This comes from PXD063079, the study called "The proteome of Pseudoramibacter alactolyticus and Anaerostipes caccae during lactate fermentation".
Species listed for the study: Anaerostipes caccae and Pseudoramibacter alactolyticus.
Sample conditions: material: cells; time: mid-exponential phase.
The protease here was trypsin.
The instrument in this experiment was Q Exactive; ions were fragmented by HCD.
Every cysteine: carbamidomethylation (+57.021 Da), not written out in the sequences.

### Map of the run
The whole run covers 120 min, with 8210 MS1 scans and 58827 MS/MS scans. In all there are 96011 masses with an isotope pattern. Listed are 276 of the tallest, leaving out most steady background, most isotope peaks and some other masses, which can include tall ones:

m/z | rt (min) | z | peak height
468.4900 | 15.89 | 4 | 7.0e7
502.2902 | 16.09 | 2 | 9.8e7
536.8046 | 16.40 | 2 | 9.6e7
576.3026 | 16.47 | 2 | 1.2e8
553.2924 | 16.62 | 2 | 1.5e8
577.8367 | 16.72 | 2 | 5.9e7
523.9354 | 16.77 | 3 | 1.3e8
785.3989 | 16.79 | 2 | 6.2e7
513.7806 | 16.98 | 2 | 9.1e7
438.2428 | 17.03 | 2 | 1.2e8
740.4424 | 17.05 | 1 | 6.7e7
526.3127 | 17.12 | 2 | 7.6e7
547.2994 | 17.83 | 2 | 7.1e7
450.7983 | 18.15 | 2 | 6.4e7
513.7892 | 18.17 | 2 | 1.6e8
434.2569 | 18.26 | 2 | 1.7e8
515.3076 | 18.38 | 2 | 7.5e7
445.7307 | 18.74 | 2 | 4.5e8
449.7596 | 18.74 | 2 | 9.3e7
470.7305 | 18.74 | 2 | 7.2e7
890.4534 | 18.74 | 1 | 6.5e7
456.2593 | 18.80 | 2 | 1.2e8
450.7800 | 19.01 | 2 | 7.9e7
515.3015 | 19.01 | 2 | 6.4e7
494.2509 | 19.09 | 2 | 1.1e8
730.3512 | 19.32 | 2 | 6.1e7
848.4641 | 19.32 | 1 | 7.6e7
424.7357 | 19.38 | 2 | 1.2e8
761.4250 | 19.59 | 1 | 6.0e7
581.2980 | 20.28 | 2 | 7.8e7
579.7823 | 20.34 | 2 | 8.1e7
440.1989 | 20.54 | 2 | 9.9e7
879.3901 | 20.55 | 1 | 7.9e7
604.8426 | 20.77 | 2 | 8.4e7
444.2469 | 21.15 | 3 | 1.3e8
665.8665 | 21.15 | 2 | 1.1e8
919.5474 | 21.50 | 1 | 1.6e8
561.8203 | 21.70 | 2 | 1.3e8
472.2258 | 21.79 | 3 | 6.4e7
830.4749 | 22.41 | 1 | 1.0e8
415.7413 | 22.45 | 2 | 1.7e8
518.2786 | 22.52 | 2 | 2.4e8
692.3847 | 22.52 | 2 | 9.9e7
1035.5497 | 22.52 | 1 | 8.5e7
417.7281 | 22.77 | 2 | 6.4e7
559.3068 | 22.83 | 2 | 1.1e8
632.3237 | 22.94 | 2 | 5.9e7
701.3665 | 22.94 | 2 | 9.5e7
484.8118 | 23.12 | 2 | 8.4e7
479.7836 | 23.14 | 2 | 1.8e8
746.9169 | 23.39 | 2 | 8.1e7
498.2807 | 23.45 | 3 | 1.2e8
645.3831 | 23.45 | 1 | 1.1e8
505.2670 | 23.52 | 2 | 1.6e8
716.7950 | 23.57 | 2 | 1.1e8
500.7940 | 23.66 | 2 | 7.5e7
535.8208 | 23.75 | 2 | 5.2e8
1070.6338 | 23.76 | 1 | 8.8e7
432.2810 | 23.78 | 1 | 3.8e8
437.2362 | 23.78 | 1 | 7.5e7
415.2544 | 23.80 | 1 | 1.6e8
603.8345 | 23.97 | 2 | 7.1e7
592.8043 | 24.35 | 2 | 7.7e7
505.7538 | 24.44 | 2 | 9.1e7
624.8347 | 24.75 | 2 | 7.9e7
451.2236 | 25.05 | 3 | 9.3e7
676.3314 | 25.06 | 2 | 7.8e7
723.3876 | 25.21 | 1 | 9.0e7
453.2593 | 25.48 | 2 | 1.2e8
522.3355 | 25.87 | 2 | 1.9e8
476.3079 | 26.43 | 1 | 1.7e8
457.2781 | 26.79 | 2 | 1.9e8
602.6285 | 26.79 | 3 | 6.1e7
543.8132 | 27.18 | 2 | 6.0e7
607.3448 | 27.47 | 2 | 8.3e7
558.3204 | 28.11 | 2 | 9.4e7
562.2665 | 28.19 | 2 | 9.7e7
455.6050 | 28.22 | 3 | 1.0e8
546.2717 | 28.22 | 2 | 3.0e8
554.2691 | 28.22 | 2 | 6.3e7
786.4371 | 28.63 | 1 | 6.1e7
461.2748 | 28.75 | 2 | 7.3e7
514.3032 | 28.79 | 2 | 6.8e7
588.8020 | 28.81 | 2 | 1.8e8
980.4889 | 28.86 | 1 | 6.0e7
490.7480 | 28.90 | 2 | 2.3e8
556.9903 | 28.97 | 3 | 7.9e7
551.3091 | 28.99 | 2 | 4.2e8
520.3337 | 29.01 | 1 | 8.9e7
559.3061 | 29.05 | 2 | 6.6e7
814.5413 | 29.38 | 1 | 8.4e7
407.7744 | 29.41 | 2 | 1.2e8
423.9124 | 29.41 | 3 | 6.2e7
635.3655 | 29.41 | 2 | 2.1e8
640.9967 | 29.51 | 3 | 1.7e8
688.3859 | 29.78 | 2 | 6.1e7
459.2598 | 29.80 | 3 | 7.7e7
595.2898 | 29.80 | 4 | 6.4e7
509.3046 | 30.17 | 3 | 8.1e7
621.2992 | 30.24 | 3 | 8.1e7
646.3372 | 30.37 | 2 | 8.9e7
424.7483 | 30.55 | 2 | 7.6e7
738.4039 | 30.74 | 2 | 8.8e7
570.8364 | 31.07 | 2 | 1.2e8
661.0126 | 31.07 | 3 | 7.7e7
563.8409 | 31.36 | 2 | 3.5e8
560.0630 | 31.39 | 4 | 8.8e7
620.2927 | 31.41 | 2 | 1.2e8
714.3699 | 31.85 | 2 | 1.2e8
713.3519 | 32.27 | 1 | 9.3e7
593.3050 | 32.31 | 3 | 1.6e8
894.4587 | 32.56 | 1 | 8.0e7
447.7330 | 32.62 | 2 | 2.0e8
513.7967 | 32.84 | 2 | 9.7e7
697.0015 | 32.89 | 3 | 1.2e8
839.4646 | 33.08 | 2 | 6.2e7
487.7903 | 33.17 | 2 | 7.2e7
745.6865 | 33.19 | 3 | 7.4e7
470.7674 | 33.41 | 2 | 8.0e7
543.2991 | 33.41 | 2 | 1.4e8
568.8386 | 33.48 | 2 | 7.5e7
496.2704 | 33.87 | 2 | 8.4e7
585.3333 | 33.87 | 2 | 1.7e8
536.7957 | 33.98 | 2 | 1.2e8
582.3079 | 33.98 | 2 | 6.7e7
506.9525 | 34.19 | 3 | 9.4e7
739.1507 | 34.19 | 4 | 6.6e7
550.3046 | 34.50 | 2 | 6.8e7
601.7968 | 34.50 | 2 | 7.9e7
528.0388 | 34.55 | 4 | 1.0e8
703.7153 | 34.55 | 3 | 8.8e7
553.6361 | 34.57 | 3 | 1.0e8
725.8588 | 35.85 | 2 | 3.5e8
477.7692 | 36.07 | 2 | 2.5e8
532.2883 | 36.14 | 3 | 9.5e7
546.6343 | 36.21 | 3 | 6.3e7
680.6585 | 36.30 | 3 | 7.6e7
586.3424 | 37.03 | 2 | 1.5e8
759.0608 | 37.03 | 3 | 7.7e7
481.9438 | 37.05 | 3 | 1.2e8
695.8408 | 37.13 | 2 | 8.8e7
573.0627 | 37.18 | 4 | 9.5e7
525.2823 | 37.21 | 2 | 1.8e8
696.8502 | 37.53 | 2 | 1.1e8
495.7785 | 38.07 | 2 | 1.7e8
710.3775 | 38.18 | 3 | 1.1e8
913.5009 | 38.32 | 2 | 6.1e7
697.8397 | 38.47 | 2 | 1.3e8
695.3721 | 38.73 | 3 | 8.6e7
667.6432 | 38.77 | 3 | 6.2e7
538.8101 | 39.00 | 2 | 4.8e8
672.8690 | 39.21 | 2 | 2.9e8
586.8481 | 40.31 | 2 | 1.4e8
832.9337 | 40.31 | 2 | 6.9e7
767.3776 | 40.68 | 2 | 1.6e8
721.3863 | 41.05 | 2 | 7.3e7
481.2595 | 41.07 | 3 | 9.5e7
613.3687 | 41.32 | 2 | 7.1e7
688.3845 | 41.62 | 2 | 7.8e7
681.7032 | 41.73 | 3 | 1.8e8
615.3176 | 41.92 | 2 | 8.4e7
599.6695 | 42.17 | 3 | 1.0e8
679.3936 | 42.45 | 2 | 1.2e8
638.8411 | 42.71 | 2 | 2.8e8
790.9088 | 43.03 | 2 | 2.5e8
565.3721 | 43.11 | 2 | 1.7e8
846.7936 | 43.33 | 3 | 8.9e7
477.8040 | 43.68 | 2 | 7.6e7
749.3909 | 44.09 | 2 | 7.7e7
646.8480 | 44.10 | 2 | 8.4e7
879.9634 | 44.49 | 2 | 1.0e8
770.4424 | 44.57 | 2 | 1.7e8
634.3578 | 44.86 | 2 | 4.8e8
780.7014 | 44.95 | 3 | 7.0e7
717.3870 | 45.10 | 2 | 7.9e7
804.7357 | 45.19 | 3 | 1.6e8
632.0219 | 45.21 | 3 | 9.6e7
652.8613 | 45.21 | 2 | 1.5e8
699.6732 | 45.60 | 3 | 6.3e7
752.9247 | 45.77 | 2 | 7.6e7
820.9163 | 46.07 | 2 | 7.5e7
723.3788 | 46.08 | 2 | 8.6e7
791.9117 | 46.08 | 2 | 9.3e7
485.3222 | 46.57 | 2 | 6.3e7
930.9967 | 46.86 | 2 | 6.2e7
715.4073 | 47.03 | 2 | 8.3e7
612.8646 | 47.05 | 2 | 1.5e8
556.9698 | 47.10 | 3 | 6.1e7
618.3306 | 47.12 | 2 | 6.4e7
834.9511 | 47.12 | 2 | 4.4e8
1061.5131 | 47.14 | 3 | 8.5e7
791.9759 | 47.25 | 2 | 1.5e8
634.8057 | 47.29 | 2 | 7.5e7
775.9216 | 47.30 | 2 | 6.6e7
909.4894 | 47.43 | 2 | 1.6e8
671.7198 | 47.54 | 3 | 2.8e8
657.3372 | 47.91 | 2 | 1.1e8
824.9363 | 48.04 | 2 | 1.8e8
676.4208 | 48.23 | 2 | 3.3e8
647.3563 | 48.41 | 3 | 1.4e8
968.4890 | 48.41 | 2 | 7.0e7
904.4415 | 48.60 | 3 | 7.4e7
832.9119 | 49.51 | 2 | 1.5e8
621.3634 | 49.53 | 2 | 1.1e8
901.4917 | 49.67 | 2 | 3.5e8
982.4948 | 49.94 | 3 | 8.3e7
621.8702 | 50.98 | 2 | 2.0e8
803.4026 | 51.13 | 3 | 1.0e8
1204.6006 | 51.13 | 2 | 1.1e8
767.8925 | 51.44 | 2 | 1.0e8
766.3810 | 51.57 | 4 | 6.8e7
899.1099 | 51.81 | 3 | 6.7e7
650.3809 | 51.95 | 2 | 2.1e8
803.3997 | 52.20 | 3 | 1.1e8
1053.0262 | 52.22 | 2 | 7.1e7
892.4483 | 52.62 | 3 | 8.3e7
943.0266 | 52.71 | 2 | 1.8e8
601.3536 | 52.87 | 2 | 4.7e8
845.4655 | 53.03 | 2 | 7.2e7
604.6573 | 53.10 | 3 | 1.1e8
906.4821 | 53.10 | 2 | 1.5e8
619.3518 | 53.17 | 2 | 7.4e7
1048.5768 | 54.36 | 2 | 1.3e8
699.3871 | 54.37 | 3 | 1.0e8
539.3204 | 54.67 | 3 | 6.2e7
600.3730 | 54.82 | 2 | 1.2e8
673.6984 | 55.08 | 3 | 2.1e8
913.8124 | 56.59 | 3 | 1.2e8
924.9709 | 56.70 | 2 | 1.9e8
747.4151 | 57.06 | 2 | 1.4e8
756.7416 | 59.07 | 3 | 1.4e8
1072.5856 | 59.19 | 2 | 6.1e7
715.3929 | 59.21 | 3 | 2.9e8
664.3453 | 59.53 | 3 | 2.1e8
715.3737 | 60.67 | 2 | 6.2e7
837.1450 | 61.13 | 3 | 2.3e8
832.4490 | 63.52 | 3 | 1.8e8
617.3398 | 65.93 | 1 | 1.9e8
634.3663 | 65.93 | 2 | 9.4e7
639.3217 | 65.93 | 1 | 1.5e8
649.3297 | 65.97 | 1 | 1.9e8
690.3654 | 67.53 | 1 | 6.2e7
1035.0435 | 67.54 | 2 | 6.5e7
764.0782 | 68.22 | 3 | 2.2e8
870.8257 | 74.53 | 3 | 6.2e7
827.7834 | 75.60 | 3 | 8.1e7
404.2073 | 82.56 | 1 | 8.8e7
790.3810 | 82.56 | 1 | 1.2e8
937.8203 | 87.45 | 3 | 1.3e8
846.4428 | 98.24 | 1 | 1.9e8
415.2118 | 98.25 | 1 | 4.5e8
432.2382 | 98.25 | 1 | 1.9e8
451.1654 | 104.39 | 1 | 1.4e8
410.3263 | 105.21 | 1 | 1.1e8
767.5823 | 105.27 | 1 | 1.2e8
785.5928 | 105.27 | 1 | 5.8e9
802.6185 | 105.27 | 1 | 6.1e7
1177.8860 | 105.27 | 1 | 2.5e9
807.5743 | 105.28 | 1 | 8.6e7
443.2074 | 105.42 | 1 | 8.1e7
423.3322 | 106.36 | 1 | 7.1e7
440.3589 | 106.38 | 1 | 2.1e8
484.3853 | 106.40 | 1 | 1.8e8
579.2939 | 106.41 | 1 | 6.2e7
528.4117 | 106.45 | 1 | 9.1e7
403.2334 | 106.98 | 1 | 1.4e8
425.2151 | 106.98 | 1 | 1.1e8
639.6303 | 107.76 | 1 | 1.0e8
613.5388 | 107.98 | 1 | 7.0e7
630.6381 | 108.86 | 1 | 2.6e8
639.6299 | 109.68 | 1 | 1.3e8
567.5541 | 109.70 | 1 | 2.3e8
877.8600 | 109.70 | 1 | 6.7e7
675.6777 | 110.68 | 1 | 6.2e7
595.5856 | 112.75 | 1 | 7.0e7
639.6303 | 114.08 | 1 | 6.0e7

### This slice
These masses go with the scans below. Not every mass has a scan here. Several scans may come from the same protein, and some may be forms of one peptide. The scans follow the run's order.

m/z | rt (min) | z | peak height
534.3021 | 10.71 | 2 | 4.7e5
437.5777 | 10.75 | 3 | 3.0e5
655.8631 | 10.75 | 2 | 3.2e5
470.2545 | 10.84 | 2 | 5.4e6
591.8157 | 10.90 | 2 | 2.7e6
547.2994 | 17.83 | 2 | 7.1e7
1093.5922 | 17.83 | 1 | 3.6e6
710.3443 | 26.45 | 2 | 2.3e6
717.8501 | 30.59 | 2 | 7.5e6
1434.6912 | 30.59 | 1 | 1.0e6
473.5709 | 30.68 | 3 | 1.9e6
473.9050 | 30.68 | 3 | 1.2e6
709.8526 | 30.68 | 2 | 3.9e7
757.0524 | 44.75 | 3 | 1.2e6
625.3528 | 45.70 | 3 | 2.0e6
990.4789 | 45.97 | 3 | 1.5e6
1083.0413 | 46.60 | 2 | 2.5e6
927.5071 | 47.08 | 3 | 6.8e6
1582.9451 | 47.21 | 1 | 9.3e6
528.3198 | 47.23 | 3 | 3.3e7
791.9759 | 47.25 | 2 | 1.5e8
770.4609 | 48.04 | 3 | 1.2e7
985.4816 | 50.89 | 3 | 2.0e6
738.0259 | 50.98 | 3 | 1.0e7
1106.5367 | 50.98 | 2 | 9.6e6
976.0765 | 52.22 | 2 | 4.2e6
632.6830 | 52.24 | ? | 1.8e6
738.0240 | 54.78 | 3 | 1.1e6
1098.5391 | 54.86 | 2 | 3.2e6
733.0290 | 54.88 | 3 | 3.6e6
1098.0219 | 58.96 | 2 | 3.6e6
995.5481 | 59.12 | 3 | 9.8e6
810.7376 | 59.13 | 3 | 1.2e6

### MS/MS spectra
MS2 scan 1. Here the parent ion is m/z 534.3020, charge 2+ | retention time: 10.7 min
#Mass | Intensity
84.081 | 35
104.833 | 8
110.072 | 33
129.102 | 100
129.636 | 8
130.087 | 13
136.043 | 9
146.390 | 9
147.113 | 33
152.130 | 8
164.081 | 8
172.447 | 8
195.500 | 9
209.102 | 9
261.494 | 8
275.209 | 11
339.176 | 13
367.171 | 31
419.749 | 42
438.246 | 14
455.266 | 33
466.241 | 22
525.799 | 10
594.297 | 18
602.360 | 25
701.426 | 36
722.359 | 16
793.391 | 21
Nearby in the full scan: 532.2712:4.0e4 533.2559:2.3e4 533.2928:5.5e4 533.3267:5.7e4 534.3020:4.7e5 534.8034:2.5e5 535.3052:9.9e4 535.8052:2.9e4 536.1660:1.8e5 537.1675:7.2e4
Likeliest peptide: ASAHVQAGAKK
Estimated confidence: confident
Peak identities:
mz,ion
129.102,y1-H2O
419.749,y8++
701.426,y7
84.081,immonium K-NH3
455.266,y9++
147.113,y1
110.072,immonium H
367.171,b4
602.360,y6
466.241,b5
793.391,b9
594.297,b6
722.359,b8
438.246,a5
339.176,a4
130.087,y1-NH3
275.209,y2
209.102,internal AH

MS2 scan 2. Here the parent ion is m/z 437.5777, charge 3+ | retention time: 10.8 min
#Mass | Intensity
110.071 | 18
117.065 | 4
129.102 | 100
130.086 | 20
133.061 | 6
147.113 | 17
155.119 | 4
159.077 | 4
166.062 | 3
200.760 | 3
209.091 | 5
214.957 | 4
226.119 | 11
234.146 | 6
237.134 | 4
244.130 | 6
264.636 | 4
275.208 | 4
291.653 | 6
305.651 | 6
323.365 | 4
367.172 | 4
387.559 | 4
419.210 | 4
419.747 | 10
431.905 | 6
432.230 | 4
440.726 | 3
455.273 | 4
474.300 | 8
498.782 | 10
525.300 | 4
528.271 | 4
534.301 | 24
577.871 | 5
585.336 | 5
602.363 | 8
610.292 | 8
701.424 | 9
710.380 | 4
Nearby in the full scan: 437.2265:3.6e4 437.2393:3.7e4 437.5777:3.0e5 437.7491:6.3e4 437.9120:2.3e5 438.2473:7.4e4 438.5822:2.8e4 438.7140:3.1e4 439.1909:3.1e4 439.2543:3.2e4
Against scan 1, the neutral mass is about 243.12 Da heavier. Shared peaks include that scan's y1, y2, y6, y7, y8++ and y9++. Shifted by that mass: that scan's b4 to 610.292 (b6 here).
Likeliest peptide: DKASAHVQAGAKK
Estimated confidence: confident
Peak identities:
mz,ion
129.102,y1-H2O
534.301,y11++
130.086,y1-NH3
110.071,immonium H
147.113,y1
226.119,b2-H2O
419.747,y8++
498.782,y10++
701.424,y7
602.363,y6
610.292,b6
474.300,y5
431.905,p-NH3+++
305.651,b6++
244.130,b2
585.336,y6-NH3
367.172,internal ASAH
525.300,y11-H2O++
455.273,y9++
159.077,internal AS
275.208,y2
419.210,b8++
237.134,internal HV

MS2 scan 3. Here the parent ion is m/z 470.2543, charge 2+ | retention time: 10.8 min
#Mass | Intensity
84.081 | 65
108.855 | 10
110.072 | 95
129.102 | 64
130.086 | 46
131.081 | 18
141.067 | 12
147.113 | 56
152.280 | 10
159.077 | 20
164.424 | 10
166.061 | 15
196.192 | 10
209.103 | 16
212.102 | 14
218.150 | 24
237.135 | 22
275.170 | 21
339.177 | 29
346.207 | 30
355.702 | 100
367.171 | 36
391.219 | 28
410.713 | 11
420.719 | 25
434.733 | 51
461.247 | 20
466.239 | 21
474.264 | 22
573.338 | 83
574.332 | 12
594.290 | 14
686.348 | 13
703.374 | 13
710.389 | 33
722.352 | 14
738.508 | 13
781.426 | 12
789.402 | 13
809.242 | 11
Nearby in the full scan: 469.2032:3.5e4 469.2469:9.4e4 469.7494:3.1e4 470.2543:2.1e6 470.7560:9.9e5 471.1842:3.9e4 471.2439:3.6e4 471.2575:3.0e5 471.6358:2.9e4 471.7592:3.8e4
Compared with scan 1, this peptide measures about 128.10 Da lighter. Recurring here: scan 1's b4, b5, b6, b8 and y1. Moved by the same mass, divided by the ion's charge: that scan's y6 to 474.264 (y5 here), y7 to 573.338 (y6 here), y8++ to 355.702 (y7++ here), y9++ to 391.219 (y8++ here).
Likeliest peptide: ASAHVQAGAK
Estimated confidence: confident
Peak identities:
mz,ion
355.702,y7++
110.072,immonium H
573.338,y6
84.081,immonium K-NH3
129.102,y1-H2O
147.113,y1
434.733,y9++
130.086,y1-NH3
367.171,b4
710.389,y7
346.207,y4
339.177,a4
391.219,y8++
218.150,y2
474.264,y5
237.135,internal HV
275.170,y3
466.239,b5
159.077,b2
461.247,p-H2O++
131.081,a2
209.103,internal AH
722.352,b8
594.290,b6
212.102,b3-H2O
141.067,b2-H2O
781.426,y8

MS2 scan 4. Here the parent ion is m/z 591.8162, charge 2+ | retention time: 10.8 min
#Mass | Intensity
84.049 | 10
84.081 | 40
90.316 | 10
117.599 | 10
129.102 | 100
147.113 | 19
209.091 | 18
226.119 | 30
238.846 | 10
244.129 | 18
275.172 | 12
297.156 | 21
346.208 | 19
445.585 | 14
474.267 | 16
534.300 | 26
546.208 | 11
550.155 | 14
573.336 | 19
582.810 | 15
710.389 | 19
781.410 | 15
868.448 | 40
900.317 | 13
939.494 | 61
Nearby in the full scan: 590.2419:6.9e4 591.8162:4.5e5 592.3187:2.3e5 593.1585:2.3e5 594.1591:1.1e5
Relative to scan 2, this peptide measures about 128.09 Da lighter. Recurring here: that scan's b2 and y1. Shifted by that mass: that scan's y5 to 346.208 (y4 here), y6 to 474.267 (y5 here), y7 to 573.336 (y6 here).
Likeliest peptide: DKASAHVQAGAK
Estimated confidence: confident
Peak identities:
mz,ion
129.102,y1-H2O
939.494,y10
84.081,immonium K-NH3
226.119,b2-H2O
534.300,y11++
297.156,b3-H2O
573.336,y6
346.208,y4
147.113,y1
710.389,y7
244.129,b2
474.267,y5
582.810,p-H2O++
275.172,y3

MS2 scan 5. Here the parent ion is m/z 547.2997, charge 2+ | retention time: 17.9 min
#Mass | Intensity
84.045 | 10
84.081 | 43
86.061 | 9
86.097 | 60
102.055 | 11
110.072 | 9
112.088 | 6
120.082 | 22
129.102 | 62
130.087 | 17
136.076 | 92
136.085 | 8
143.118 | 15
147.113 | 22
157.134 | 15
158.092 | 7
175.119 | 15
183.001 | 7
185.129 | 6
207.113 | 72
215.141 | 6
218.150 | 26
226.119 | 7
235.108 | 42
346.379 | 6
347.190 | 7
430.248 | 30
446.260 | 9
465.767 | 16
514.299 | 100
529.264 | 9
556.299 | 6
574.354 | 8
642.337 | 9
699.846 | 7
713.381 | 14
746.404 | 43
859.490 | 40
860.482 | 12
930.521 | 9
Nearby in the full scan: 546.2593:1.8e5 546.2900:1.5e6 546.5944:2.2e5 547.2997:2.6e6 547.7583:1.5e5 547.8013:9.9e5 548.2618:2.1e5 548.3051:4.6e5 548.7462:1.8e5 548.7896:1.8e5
Likeliest peptide: YALGDKVEAK
Estimated confidence: confident
Peak identities:
mz,ion
136.076,immonium Y
207.113,a2
129.102,y1-H2O
86.097,immonium L/I
746.404,y7
84.081,immonium K-NH3
235.108,b2
859.490,y8
430.248,y8++
218.150,y2
147.113,y1
130.087,y1-NH3
465.767,y9++
157.134,internal AL-CO
102.055,immonium E
84.045,immonium E-H2O
930.521,y9
446.260,y4
574.354,y5
347.190,y3
185.129,internal AL

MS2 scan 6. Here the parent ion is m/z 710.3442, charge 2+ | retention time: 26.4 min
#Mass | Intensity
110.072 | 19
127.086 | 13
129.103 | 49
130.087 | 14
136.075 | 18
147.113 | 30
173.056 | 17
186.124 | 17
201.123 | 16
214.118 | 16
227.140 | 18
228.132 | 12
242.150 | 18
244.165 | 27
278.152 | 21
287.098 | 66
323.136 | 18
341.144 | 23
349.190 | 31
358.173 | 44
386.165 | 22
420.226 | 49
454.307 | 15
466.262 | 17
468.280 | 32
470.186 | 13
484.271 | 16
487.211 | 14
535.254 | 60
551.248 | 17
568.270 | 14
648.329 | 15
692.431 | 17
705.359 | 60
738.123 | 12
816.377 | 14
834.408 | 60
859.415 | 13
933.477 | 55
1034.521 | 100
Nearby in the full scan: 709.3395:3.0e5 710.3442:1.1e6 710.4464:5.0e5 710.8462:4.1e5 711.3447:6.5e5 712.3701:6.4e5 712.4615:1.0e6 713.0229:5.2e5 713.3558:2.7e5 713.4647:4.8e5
Likeliest peptide: GDNVTVEGIN[+0.9840]AAMK
Estimated confidence: confident
Peak identities:
mz,ion
1034.521,y10
287.098,b3
535.254,y5
834.408,y8
705.359,y7
933.477,y9
129.103,y1-H2O
420.226,y4
358.173,a4
349.190,y3
147.113,y1
386.165,b4
278.152,y2
173.056,b2
186.124,internal NV-CO
214.118,internal NV
201.123,internal VT
648.329,y6
487.211,b5
130.087,y1-NH3
568.270,b6-H2O
470.186,b5-NH3

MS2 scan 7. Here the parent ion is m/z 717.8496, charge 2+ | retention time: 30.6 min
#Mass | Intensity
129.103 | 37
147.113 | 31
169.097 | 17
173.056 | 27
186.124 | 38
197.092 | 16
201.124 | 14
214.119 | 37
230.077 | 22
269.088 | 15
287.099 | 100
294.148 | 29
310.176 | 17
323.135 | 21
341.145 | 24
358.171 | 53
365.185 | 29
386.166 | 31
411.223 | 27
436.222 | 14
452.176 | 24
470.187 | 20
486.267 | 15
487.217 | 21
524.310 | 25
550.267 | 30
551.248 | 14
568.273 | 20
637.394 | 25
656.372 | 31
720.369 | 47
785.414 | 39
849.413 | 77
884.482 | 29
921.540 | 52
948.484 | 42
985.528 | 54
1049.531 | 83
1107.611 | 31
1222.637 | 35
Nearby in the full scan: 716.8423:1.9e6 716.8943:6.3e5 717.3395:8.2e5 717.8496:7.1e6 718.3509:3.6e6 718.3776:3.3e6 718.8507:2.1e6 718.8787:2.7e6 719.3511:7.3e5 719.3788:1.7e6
Relative to scan 6, this peptide measures about 15.01 Da heavier. Shared peaks include scan 6's b2, b3, b4, b5 and y1. Moved by the same mass: scan 6's y5 to 550.267, y7 to 720.369, y8 to 849.413, y9 to 948.484, y10 to 1049.531.
Likeliest peptide: GDNVTVEGINAAM[+15.9949]K
Estimated confidence: confident
Peak identities:
mz,ion
287.099,b3
1049.531,y10
849.413,y8
985.528,y10-CH4SO
358.171,a4
720.369,y7
948.484,y9
785.414,y8-CH4SO
129.103,y1-H2O
386.166,b4
147.113,y1
656.372,y7-CH4SO
550.267,y5
294.148,y2
365.185,y3
884.482,y9-CH4SO
173.056,b2
230.077,internal DN
487.217,b5
470.187,b5-NH3
568.273,b6-H2O
486.267,y5-CH4SO
269.088,b3-H2O
436.222,y4
201.124,internal VT
Probable co-eluting peptide: VNDGEGQVLLTYK, charge 2, m/z 718.38; its peaks: b2 214.119, y2 310.176, y3 411.223, y4 524.310, y5 637.394, y8 921.540, y10 1107.611, y11 1222.637

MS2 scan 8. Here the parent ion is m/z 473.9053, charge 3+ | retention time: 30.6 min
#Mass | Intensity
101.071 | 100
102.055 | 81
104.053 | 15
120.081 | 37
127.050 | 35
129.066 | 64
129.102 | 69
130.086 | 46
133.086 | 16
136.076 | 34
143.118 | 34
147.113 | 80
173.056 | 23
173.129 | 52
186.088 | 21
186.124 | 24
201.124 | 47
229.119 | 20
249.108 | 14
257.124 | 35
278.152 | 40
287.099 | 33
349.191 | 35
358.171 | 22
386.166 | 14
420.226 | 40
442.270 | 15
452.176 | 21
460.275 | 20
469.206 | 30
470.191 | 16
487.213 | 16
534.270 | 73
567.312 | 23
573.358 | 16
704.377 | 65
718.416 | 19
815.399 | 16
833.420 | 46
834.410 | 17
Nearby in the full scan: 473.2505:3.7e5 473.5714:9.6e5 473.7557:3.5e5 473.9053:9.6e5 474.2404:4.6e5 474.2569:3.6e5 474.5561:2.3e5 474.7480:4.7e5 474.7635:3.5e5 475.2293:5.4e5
Likeliest peptide: GDNVTVEGINAAMK selected as M+1
Estimated confidence: confident
Peak identities:
mz,ion
102.055,immonium E
147.113,y1
534.270,y5
129.102,y1-H2O
704.377,y7
173.129,internal VT-CO
201.124,internal VT
833.420,y8
130.086,y1-NH3
420.226,y4
278.152,y2
257.124,internal NAA
349.191,y3
287.099,b3
469.206,b5-H2O
173.056,b2
358.171,a4
186.088,internal NA
229.119,internal VE
470.191,b5-NH3
487.213,b5
104.053,immonium M
386.166,b4

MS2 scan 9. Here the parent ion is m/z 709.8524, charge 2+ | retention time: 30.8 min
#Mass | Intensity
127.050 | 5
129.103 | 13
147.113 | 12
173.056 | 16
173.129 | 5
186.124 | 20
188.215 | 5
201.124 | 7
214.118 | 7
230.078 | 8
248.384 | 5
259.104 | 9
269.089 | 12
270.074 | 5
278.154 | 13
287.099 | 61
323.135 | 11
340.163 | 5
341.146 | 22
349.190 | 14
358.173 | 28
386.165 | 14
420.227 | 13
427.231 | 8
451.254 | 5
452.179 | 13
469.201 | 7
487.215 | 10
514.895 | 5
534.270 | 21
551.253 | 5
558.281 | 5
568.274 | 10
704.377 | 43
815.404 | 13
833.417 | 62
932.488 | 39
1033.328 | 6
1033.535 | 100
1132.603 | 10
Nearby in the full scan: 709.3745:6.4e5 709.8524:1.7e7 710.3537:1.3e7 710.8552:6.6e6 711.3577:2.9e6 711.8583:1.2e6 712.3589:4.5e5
Compared with scan 6, this peptide measures about 0.98 Da lighter. The peaks in common include scan 6's b2, b3, b4, b5, y1, y2, y3 and y4. Moved by the same mass: scan 6's y5 to 534.270, y7 to 704.377, y8 to 833.417, y9 to 932.488, y10 to 1033.535.
Likeliest peptide: GDNVTVEGINAAMK
Estimated confidence: confident
Peak identities:
mz,ion
1033.535,y10
833.417,y8
287.099,b3
704.377,y7
932.488,y9
358.173,a4
534.270,y5
186.124,internal NV-CO
173.056,b2
386.165,b4
349.190,y3
129.103,y1-H2O
278.154,y2
815.404,y8-H2O
420.227,y4
269.089,b3-H2O
147.113,y1
568.274,b6-H2O
1132.603,y11
487.215,b5
259.104,a3
230.078,internal DN
201.124,internal VT
214.118,internal NV
469.201,b5-H2O
270.074,b3-NH3
173.129,internal VT-CO

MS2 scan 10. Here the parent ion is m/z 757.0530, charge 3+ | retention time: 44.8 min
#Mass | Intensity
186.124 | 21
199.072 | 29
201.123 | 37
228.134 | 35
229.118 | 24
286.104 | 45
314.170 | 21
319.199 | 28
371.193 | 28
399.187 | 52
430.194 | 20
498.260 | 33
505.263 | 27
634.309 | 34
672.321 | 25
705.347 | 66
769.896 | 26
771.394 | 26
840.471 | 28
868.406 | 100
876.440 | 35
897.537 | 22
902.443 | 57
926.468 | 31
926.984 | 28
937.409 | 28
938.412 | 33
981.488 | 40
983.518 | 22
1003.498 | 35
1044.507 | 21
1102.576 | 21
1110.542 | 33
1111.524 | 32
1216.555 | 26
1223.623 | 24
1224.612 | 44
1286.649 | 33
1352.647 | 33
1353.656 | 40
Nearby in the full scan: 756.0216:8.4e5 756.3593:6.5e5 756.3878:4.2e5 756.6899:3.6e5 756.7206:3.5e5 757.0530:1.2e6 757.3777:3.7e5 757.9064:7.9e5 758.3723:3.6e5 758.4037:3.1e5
Likeliest peptide: ESSIVVDGKEIEIYAEADATK selected as M+2
Estimated confidence: confident
Peak identities:
mz,ion
868.406,y8
705.347,y7
399.187,b4-H2O
286.104,b3-H2O
981.488,y9
1353.656,y12 13C
201.123,internal SI
876.440,y16++
634.309,y6
1286.649,b12
1352.647,y12
498.260,b5-H2O
1110.542,y10
199.072,b2-H2O
319.199,y3
371.193,internal VVDG
505.263,y5
1223.623,y11
186.124,internal GK
1044.507,b10
314.170,internal VVD
430.194,internal DGKE

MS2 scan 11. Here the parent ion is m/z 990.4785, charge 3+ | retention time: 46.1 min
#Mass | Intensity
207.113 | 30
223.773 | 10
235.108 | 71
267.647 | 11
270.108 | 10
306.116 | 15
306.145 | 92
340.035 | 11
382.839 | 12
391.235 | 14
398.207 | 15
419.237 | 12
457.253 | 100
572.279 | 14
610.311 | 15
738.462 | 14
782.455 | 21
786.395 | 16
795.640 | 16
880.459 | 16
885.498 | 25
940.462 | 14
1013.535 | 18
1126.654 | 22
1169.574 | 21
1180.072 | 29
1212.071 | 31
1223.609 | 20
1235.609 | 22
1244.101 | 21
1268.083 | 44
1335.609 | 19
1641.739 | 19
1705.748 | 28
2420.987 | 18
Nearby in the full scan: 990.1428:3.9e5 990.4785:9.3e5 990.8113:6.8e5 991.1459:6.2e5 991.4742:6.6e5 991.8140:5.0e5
Likeliest peptide: YAAIQSGIM[+15.9949]LTVHAYTGDQM[+15.9949]TLDGPQR
Estimated confidence: probable
Peak identities:
mz,ion
457.253,y4
306.145,b3
235.108,b2
1212.071,y22++
207.113,a2
1180.072,y22-CH4SO++
1705.748,y15
572.279,y5
270.108,internal DGP

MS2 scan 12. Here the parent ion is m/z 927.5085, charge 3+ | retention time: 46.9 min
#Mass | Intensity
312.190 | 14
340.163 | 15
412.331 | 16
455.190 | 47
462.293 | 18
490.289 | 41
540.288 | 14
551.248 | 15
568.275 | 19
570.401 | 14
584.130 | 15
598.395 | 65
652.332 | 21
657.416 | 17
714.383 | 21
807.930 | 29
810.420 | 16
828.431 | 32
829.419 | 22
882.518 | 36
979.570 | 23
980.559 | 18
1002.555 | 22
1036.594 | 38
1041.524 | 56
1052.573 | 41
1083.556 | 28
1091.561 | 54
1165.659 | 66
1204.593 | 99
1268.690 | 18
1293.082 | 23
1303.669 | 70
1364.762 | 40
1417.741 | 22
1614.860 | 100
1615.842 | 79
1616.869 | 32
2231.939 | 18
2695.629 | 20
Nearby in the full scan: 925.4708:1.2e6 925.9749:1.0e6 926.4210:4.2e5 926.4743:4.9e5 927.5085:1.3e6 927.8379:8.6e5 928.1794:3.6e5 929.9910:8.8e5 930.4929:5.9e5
Likeliest peptide: KVVISAPAGNDLPTIVYNVNHDTLTK selected as M+1
Estimated confidence: probable
Peak identities:
mz,ion
1614.860,y14
1204.593,y10
1303.669,y11
1165.659,b12
598.395,b6
1041.524,y9
1091.561,y20++
455.190,internal PAGND
1052.573,b11
828.431,y7
807.930,y14++
714.383,y6
652.332,y11++
568.275,internal PAGNDL
462.293,y4
810.420,y7-H2O
340.163,internal PAGN
570.401,a6
312.190,internal LPT

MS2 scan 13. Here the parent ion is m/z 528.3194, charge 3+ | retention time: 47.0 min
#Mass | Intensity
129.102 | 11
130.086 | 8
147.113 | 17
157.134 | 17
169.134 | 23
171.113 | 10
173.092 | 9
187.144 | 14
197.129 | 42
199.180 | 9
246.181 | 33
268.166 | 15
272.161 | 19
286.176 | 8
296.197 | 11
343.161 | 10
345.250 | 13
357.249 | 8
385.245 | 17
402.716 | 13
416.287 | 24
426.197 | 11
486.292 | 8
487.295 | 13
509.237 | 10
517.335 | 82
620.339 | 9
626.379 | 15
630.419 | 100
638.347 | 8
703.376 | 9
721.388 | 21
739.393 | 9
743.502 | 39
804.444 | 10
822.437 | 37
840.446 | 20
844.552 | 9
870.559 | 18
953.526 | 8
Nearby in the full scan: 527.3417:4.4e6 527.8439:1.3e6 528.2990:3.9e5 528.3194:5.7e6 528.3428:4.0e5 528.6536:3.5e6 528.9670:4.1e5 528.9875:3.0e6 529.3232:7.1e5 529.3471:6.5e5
Likeliest peptide: VPVPTGSTTLLTAVVK
Estimated confidence: confident
Peak identities:
mz,ion
630.419,y6
517.335,y5
197.129,b2
743.502,y7
822.437,b9-H2O
246.181,y2
416.287,y4
169.134,a2
721.388,b8-H2O
840.446,b9
272.161,internal TAV
147.113,y1
385.245,internal LTAV
268.166,internal LTA-H2O
345.250,y3
296.197,b3
129.102,y1-H2O
343.161,internal PTGS
171.113,internal AV
739.393,b8
620.339,b7-H2O
844.552,y8
173.092,internal TA
130.086,y1-NH3
638.347,b7
953.526,b10
286.176,internal LTA

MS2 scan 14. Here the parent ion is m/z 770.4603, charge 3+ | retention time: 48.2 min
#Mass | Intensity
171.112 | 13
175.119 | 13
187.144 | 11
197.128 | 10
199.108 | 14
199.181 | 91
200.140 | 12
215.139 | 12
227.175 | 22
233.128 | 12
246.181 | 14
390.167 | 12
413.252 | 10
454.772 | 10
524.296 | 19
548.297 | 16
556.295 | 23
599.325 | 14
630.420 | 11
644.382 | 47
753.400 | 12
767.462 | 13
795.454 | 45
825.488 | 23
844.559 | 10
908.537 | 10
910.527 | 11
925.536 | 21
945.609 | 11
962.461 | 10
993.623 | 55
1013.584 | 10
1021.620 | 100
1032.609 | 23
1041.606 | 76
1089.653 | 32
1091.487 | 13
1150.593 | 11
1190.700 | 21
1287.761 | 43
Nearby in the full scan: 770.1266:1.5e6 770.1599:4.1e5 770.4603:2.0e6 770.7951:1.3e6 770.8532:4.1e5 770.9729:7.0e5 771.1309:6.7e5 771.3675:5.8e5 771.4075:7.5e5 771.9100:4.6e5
Likeliest peptide: LIGSAQRVPVPTGSTTLLTAVVK selected as M+1
Estimated confidence: probable
Peak identities:
mz,ion
1021.620,b10
199.181,a2
1041.606,y21++
993.623,a10
644.382,y13++
1287.761,y13
1089.653,y11
1032.609,y21-H2O++
825.488,b8
227.175,b2
1190.700,y12
925.536,y18-NH3++
246.181,y2
199.108,internal PT
171.112,internal IG
215.139,internal TL
630.420,y6
945.609,y9
187.144,internal TL-CO
197.128,internal VP
413.252,b8++
844.559,y8

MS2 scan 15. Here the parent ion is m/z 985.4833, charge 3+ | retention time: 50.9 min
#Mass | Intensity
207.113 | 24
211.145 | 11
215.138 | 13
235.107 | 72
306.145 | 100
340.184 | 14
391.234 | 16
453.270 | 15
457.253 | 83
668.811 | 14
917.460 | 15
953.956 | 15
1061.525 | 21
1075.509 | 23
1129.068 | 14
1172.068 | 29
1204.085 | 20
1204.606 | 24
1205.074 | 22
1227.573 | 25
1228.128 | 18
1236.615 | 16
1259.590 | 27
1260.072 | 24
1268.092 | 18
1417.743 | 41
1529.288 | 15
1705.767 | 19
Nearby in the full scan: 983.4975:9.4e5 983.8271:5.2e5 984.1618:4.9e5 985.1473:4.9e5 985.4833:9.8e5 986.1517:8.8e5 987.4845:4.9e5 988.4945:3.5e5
Likeliest peptide: YAAIQSGIMLTVHAYTGDQM[+15.9949]TLDGPQR selected as M+1
Estimated confidence: likely
Could also be: YAAIQSGIMLTVH[+15.9949]AYTGDQMTLDGPQR selected as M+1 (unlikely); YAAIQSGIM[+15.9949]LTVHAYTGDQMTLDGPQR selected as M+1 (unlikely)
The peaks do not settle the modification site.
Peak identities under the best match:
mz,ion
306.145,b3
457.253,y4
235.107,b2
1259.590,y23-NH3++
207.113,a2
1075.509,y19++
1061.525,y9
1204.085,y22++
1705.767,y15
1268.092,y23++
917.460,b9-H2O
215.138,internal LT

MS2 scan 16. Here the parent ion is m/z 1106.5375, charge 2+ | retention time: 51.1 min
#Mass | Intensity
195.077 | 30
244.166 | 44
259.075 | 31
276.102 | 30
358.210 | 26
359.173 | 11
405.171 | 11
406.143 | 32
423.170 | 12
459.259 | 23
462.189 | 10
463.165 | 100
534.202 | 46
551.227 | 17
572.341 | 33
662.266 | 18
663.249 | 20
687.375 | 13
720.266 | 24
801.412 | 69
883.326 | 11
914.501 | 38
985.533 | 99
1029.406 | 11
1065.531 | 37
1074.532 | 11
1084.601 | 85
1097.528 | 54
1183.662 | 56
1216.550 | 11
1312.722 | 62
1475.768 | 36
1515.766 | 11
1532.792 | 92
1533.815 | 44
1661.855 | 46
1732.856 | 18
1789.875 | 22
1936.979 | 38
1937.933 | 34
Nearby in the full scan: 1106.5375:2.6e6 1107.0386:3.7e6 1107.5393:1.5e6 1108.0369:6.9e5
Likeliest peptide: QM[+15.9949]FGAEGYEVVAINDLTNPK
Estimated confidence: confident
Peak identities:
mz,ion
463.165,b4-NH3
985.533,y9
1532.792,y14
1084.601,y10
801.412,y7
1312.722,y12
1183.662,y11
1097.528,p-H2O++
534.202,b5-NH3
1661.855,y15
244.166,y2
914.501,y8
1936.979,y18
1475.768,y13
572.341,y5
406.143,b3-NH3
259.075,b2-NH3
276.102,b2
358.210,y3
720.266,b7-NH3
459.259,y4
1789.875,y17
663.249,b6-NH3
662.266,b6-H2O
1732.856,y16
551.227,b5
687.375,y6
423.170,b3
883.326,b8-NH3
1515.766,y14-NH3
1074.532,p-CH4SO++
359.173,b3-CH4SO
1029.406,b9
462.189,b4-H2O

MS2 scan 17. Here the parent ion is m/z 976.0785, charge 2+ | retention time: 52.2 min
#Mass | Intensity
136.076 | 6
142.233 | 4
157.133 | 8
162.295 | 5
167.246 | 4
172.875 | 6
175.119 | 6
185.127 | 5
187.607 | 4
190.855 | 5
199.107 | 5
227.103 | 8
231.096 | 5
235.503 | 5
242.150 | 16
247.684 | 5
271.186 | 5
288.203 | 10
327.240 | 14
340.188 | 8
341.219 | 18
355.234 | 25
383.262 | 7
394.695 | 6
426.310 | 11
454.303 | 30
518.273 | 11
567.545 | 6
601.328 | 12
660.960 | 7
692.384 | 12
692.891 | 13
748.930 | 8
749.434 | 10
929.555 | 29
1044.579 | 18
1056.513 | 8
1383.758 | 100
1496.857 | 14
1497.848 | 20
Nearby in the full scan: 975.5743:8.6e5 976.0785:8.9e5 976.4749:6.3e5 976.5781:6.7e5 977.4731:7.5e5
Likeliest peptide: AIGLVIPELN[+0.9840]GKLIGSAQR selected as M+1
Estimated confidence: likely
Peak identities:
mz,ion
1383.758,y13
454.303,b5
929.555,y9
355.234,b4
1497.848,y14 13C
1044.579,y10
242.150,b3
327.240,a4
1496.857,y14
692.891,y13++ 13C
692.384,y13++
426.310,a5
518.273,y5
749.434,y14++ 13C
157.133,a2
748.930,y14++
340.188,internal IPE
227.103,internal PE
175.119,y1
185.127,b2
199.107,internal PE-CO

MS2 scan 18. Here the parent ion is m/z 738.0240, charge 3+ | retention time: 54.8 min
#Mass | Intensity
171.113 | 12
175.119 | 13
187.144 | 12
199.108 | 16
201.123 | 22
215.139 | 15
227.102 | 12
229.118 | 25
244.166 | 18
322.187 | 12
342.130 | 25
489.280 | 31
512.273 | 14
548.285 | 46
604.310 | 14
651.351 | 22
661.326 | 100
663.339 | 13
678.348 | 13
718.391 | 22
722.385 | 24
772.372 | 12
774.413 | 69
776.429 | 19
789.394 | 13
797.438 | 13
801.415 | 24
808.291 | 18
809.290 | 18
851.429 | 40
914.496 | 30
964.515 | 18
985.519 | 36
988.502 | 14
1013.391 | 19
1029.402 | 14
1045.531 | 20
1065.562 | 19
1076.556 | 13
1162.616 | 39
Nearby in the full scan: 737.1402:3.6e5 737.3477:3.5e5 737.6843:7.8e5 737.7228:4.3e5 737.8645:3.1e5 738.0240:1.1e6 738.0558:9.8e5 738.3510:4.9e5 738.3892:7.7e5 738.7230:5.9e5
The same neutral mass as scan 16, in a different charge state, but 4 min later. Shared peaks include scan 16's b9, y2, y7 and y8.
Likeliest peptide: QM[+15.9949]FGAEGYEVVAINDLTNPK
Estimated confidence: probable
Peak identities:
mz,ion
914.496,y8
801.415,y7
244.166,y2
1029.402,b9

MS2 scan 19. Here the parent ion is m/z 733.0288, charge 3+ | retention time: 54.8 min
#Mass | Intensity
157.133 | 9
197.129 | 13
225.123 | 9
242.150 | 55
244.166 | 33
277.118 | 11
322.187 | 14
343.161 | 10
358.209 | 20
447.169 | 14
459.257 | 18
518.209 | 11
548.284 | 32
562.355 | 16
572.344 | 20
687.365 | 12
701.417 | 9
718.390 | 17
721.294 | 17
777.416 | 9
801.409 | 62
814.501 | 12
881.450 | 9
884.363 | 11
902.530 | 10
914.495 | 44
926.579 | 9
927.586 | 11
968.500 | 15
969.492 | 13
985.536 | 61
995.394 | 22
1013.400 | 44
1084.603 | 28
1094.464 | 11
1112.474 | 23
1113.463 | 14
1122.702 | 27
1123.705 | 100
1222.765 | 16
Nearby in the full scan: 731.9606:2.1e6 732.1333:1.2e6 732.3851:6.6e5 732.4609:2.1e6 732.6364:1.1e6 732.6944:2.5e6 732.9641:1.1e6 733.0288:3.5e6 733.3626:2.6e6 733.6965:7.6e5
Likeliest peptide: QMFGAEGYEVVAINDLTNPK selected as M+1
Estimated confidence: confident
Peak identities:
mz,ion
801.409,y7
985.536,y9
914.495,y8
1013.400,b9
244.166,y2
1084.603,y10
1112.474,b10
995.394,b9-H2O
572.344,y5
358.209,y3
459.257,y4
721.294,b7
968.500,y9-NH3
447.169,b4-NH3
687.365,y6
518.209,b5-NH3
1094.464,b10-H2O
884.363,b8
343.161,internal IND

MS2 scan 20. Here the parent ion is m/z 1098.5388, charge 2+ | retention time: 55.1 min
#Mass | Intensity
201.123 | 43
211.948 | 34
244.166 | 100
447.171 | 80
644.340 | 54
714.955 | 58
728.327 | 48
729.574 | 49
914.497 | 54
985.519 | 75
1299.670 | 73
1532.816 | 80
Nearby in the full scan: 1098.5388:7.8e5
Against scan 16, the neutral mass is about 16.00 Da lighter. The peaks in common include scan 16's y2, y8, y9 and y14.
Likeliest peptide: QMFGAEGYEVVAINDLTNPK
Estimated confidence: possible
Peak identities:
mz,ion
244.166,y2
1532.816,y14
447.171,b4-NH3
985.519,y9
914.497,y8

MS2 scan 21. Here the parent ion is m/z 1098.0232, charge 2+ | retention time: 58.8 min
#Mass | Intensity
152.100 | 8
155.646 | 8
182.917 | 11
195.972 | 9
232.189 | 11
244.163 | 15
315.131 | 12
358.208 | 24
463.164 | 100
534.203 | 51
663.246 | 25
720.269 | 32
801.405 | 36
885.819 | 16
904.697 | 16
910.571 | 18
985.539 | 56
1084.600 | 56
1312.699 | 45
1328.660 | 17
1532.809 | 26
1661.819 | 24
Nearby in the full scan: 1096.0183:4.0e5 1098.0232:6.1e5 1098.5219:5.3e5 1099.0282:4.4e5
Relative to scan 16, the neutral mass is about 17.03 Da lighter. Recurring here: scan 16's y2, y3, y7, y9, y10, y12 and y14. Moved by the same mass: that scan's b5 to 534.203.
Likeliest peptide: [-17.0265]-QM[+15.9949]FGAEGYEVVAINDLTNPK
Estimated confidence: confident
Peak identities:
mz,ion
463.164,b4
1084.600,y10
985.539,y9
534.203,b5
1312.699,y12
801.405,y7
720.269,b7
1532.809,y14
663.246,b6
1661.819,y15
358.208,y3
244.163,y2
315.131,internal GAEG

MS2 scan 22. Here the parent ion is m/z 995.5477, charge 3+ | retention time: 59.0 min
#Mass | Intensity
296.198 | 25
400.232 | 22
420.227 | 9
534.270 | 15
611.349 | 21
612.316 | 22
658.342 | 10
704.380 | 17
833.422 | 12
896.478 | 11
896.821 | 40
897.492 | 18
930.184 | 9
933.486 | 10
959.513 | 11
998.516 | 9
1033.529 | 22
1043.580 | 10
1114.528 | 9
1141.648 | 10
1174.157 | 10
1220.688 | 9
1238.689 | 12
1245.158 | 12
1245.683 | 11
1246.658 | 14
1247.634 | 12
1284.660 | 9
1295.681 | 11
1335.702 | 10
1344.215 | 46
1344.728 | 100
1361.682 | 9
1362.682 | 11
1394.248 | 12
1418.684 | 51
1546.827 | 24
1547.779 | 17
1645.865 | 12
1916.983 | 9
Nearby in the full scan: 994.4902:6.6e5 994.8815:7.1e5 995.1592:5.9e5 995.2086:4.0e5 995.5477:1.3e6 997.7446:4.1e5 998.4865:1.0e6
Likeliest peptide: VPVPTGSTTLLTAVVKGDNVTVEGINAAMK selected as M+2
Estimated confidence: probable
Peak identities:
mz,ion
1344.728,b28-NH3++
1418.684,y14
1344.215,y27++
896.821,y27+++ 13C
296.198,b3
1033.529,y10
704.380,y7
534.270,y5
1246.658,y12
1645.865,y16
833.422,y8
1245.158,y25++
1238.689,b13
896.478,y27+++
1295.681,y26++
1362.682,y13 13C
1335.702,y27-NH3++
1220.688,b13-H2O
1361.682,y13
1916.983,y19
420.227,y4

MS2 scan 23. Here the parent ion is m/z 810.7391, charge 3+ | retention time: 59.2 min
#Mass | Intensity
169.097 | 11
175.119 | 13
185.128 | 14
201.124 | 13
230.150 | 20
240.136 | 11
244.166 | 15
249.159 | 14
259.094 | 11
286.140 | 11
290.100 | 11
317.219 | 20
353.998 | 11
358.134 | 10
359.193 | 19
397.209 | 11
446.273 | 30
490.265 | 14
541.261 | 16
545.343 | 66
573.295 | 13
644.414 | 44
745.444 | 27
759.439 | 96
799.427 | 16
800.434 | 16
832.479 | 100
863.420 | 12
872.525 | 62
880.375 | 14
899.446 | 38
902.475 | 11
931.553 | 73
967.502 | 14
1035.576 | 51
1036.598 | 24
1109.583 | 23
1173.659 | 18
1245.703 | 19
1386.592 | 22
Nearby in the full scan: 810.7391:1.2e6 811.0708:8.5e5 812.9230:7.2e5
Likeliest peptide: AAATESFGYTEEELVSSDIIGIK
Estimated confidence: probable
Peak identities:
mz,ion
832.479,y8
931.553,y9
745.444,y7
1386.592,b13
317.219,y3
1173.659,y11
880.375,b9-H2O
290.100,internal SSD

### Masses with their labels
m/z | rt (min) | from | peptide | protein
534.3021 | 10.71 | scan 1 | ASAHVQAGAKK | gap
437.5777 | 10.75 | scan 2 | DKASAHVQAGAKK | gap
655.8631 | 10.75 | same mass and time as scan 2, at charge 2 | DKASAHVQAGAKK | gap
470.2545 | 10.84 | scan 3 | ASAHVQAGAK | gap
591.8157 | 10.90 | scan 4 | DKASAHVQAGAK | gap
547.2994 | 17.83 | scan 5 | YALGDKVEAK | gap
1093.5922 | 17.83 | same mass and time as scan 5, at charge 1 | YALGDKVEAK | gap
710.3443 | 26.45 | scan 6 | GDNVTVEGIN[+0.9840]AAMK | gap
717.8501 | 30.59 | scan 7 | GDNVTVEGINAAM[+15.9949]K | gap
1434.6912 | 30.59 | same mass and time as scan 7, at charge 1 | GDNVTVEGINAAM[+15.9949]K | gap
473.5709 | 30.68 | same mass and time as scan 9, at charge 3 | GDNVTVEGINAAMK | gap
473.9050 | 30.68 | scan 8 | GDNVTVEGINAAMK selected as M+1 | gap
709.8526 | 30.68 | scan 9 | GDNVTVEGINAAMK | gap
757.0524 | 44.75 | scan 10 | ESSIVVDGKEIEIYAEADATK selected as M+2 | gap
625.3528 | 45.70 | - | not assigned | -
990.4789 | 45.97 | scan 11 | YAAIQSGIM[+15.9949]LTVHAYTGDQM[+15.9949]TLDGPQR | gap
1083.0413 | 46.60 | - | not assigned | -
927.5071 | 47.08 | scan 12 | KVVISAPAGNDLPTIVYNVNHDTLTK selected as M+1 | gap
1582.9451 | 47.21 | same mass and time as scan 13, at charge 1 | VPVPTGSTTLLTAVVK | gap
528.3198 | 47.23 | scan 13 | VPVPTGSTTLLTAVVK | gap
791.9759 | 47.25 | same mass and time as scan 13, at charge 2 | VPVPTGSTTLLTAVVK | gap
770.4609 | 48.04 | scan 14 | LIGSAQRVPVPTGSTTLLTAVVK selected as M+1 | gap
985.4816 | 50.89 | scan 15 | YAAIQSGIMLTVHAYTGDQM[+15.9949]TLDGPQR selected as M+1 (site uncertain) | gap
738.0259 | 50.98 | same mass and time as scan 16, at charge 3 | QM[+15.9949]FGAEGYEVVAINDLTNPK | gap
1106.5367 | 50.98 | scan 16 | QM[+15.9949]FGAEGYEVVAINDLTNPK | gap
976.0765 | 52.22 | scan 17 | AIGLVIPELN[+0.9840]GKLIGSAQR selected as M+1 (uncertain) | gap, if the peptide is right
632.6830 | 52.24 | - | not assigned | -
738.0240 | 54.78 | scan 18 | QM[+15.9949]FGAEGYEVVAINDLTNPK | gap
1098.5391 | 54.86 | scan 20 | QMFGAEGYEVVAINDLTNPK (uncertain) | gap, if the peptide is right
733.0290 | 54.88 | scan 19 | QMFGAEGYEVVAINDLTNPK selected as M+1 | gap
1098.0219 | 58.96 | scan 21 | [-17.0265]-QM[+15.9949]FGAEGYEVVAINDLTNPK | gap
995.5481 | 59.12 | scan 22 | VPVPTGSTTLLTAVVKGDNVTVEGINAAMK selected as M+2 | gap
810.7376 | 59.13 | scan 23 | AAATESFGYTEEELVSSDIIGIK | gap

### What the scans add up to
- Scans 1, 2, 3, 4, 5, 6, 7, 8, 9, 10, 11, 12, 13, 14, 15, 16, 18, 19, 21, 22 and 23: 14 peptides of Glyceraldehyde-3-phosphate dehydrogenase (gap, B0MGD3, Anaerostipes caccae). These scans cover residues 36-55, 70-100, 122-159, 184-210 and 246-305 of its 354 residues. Scans 17 and 20 may belong here too.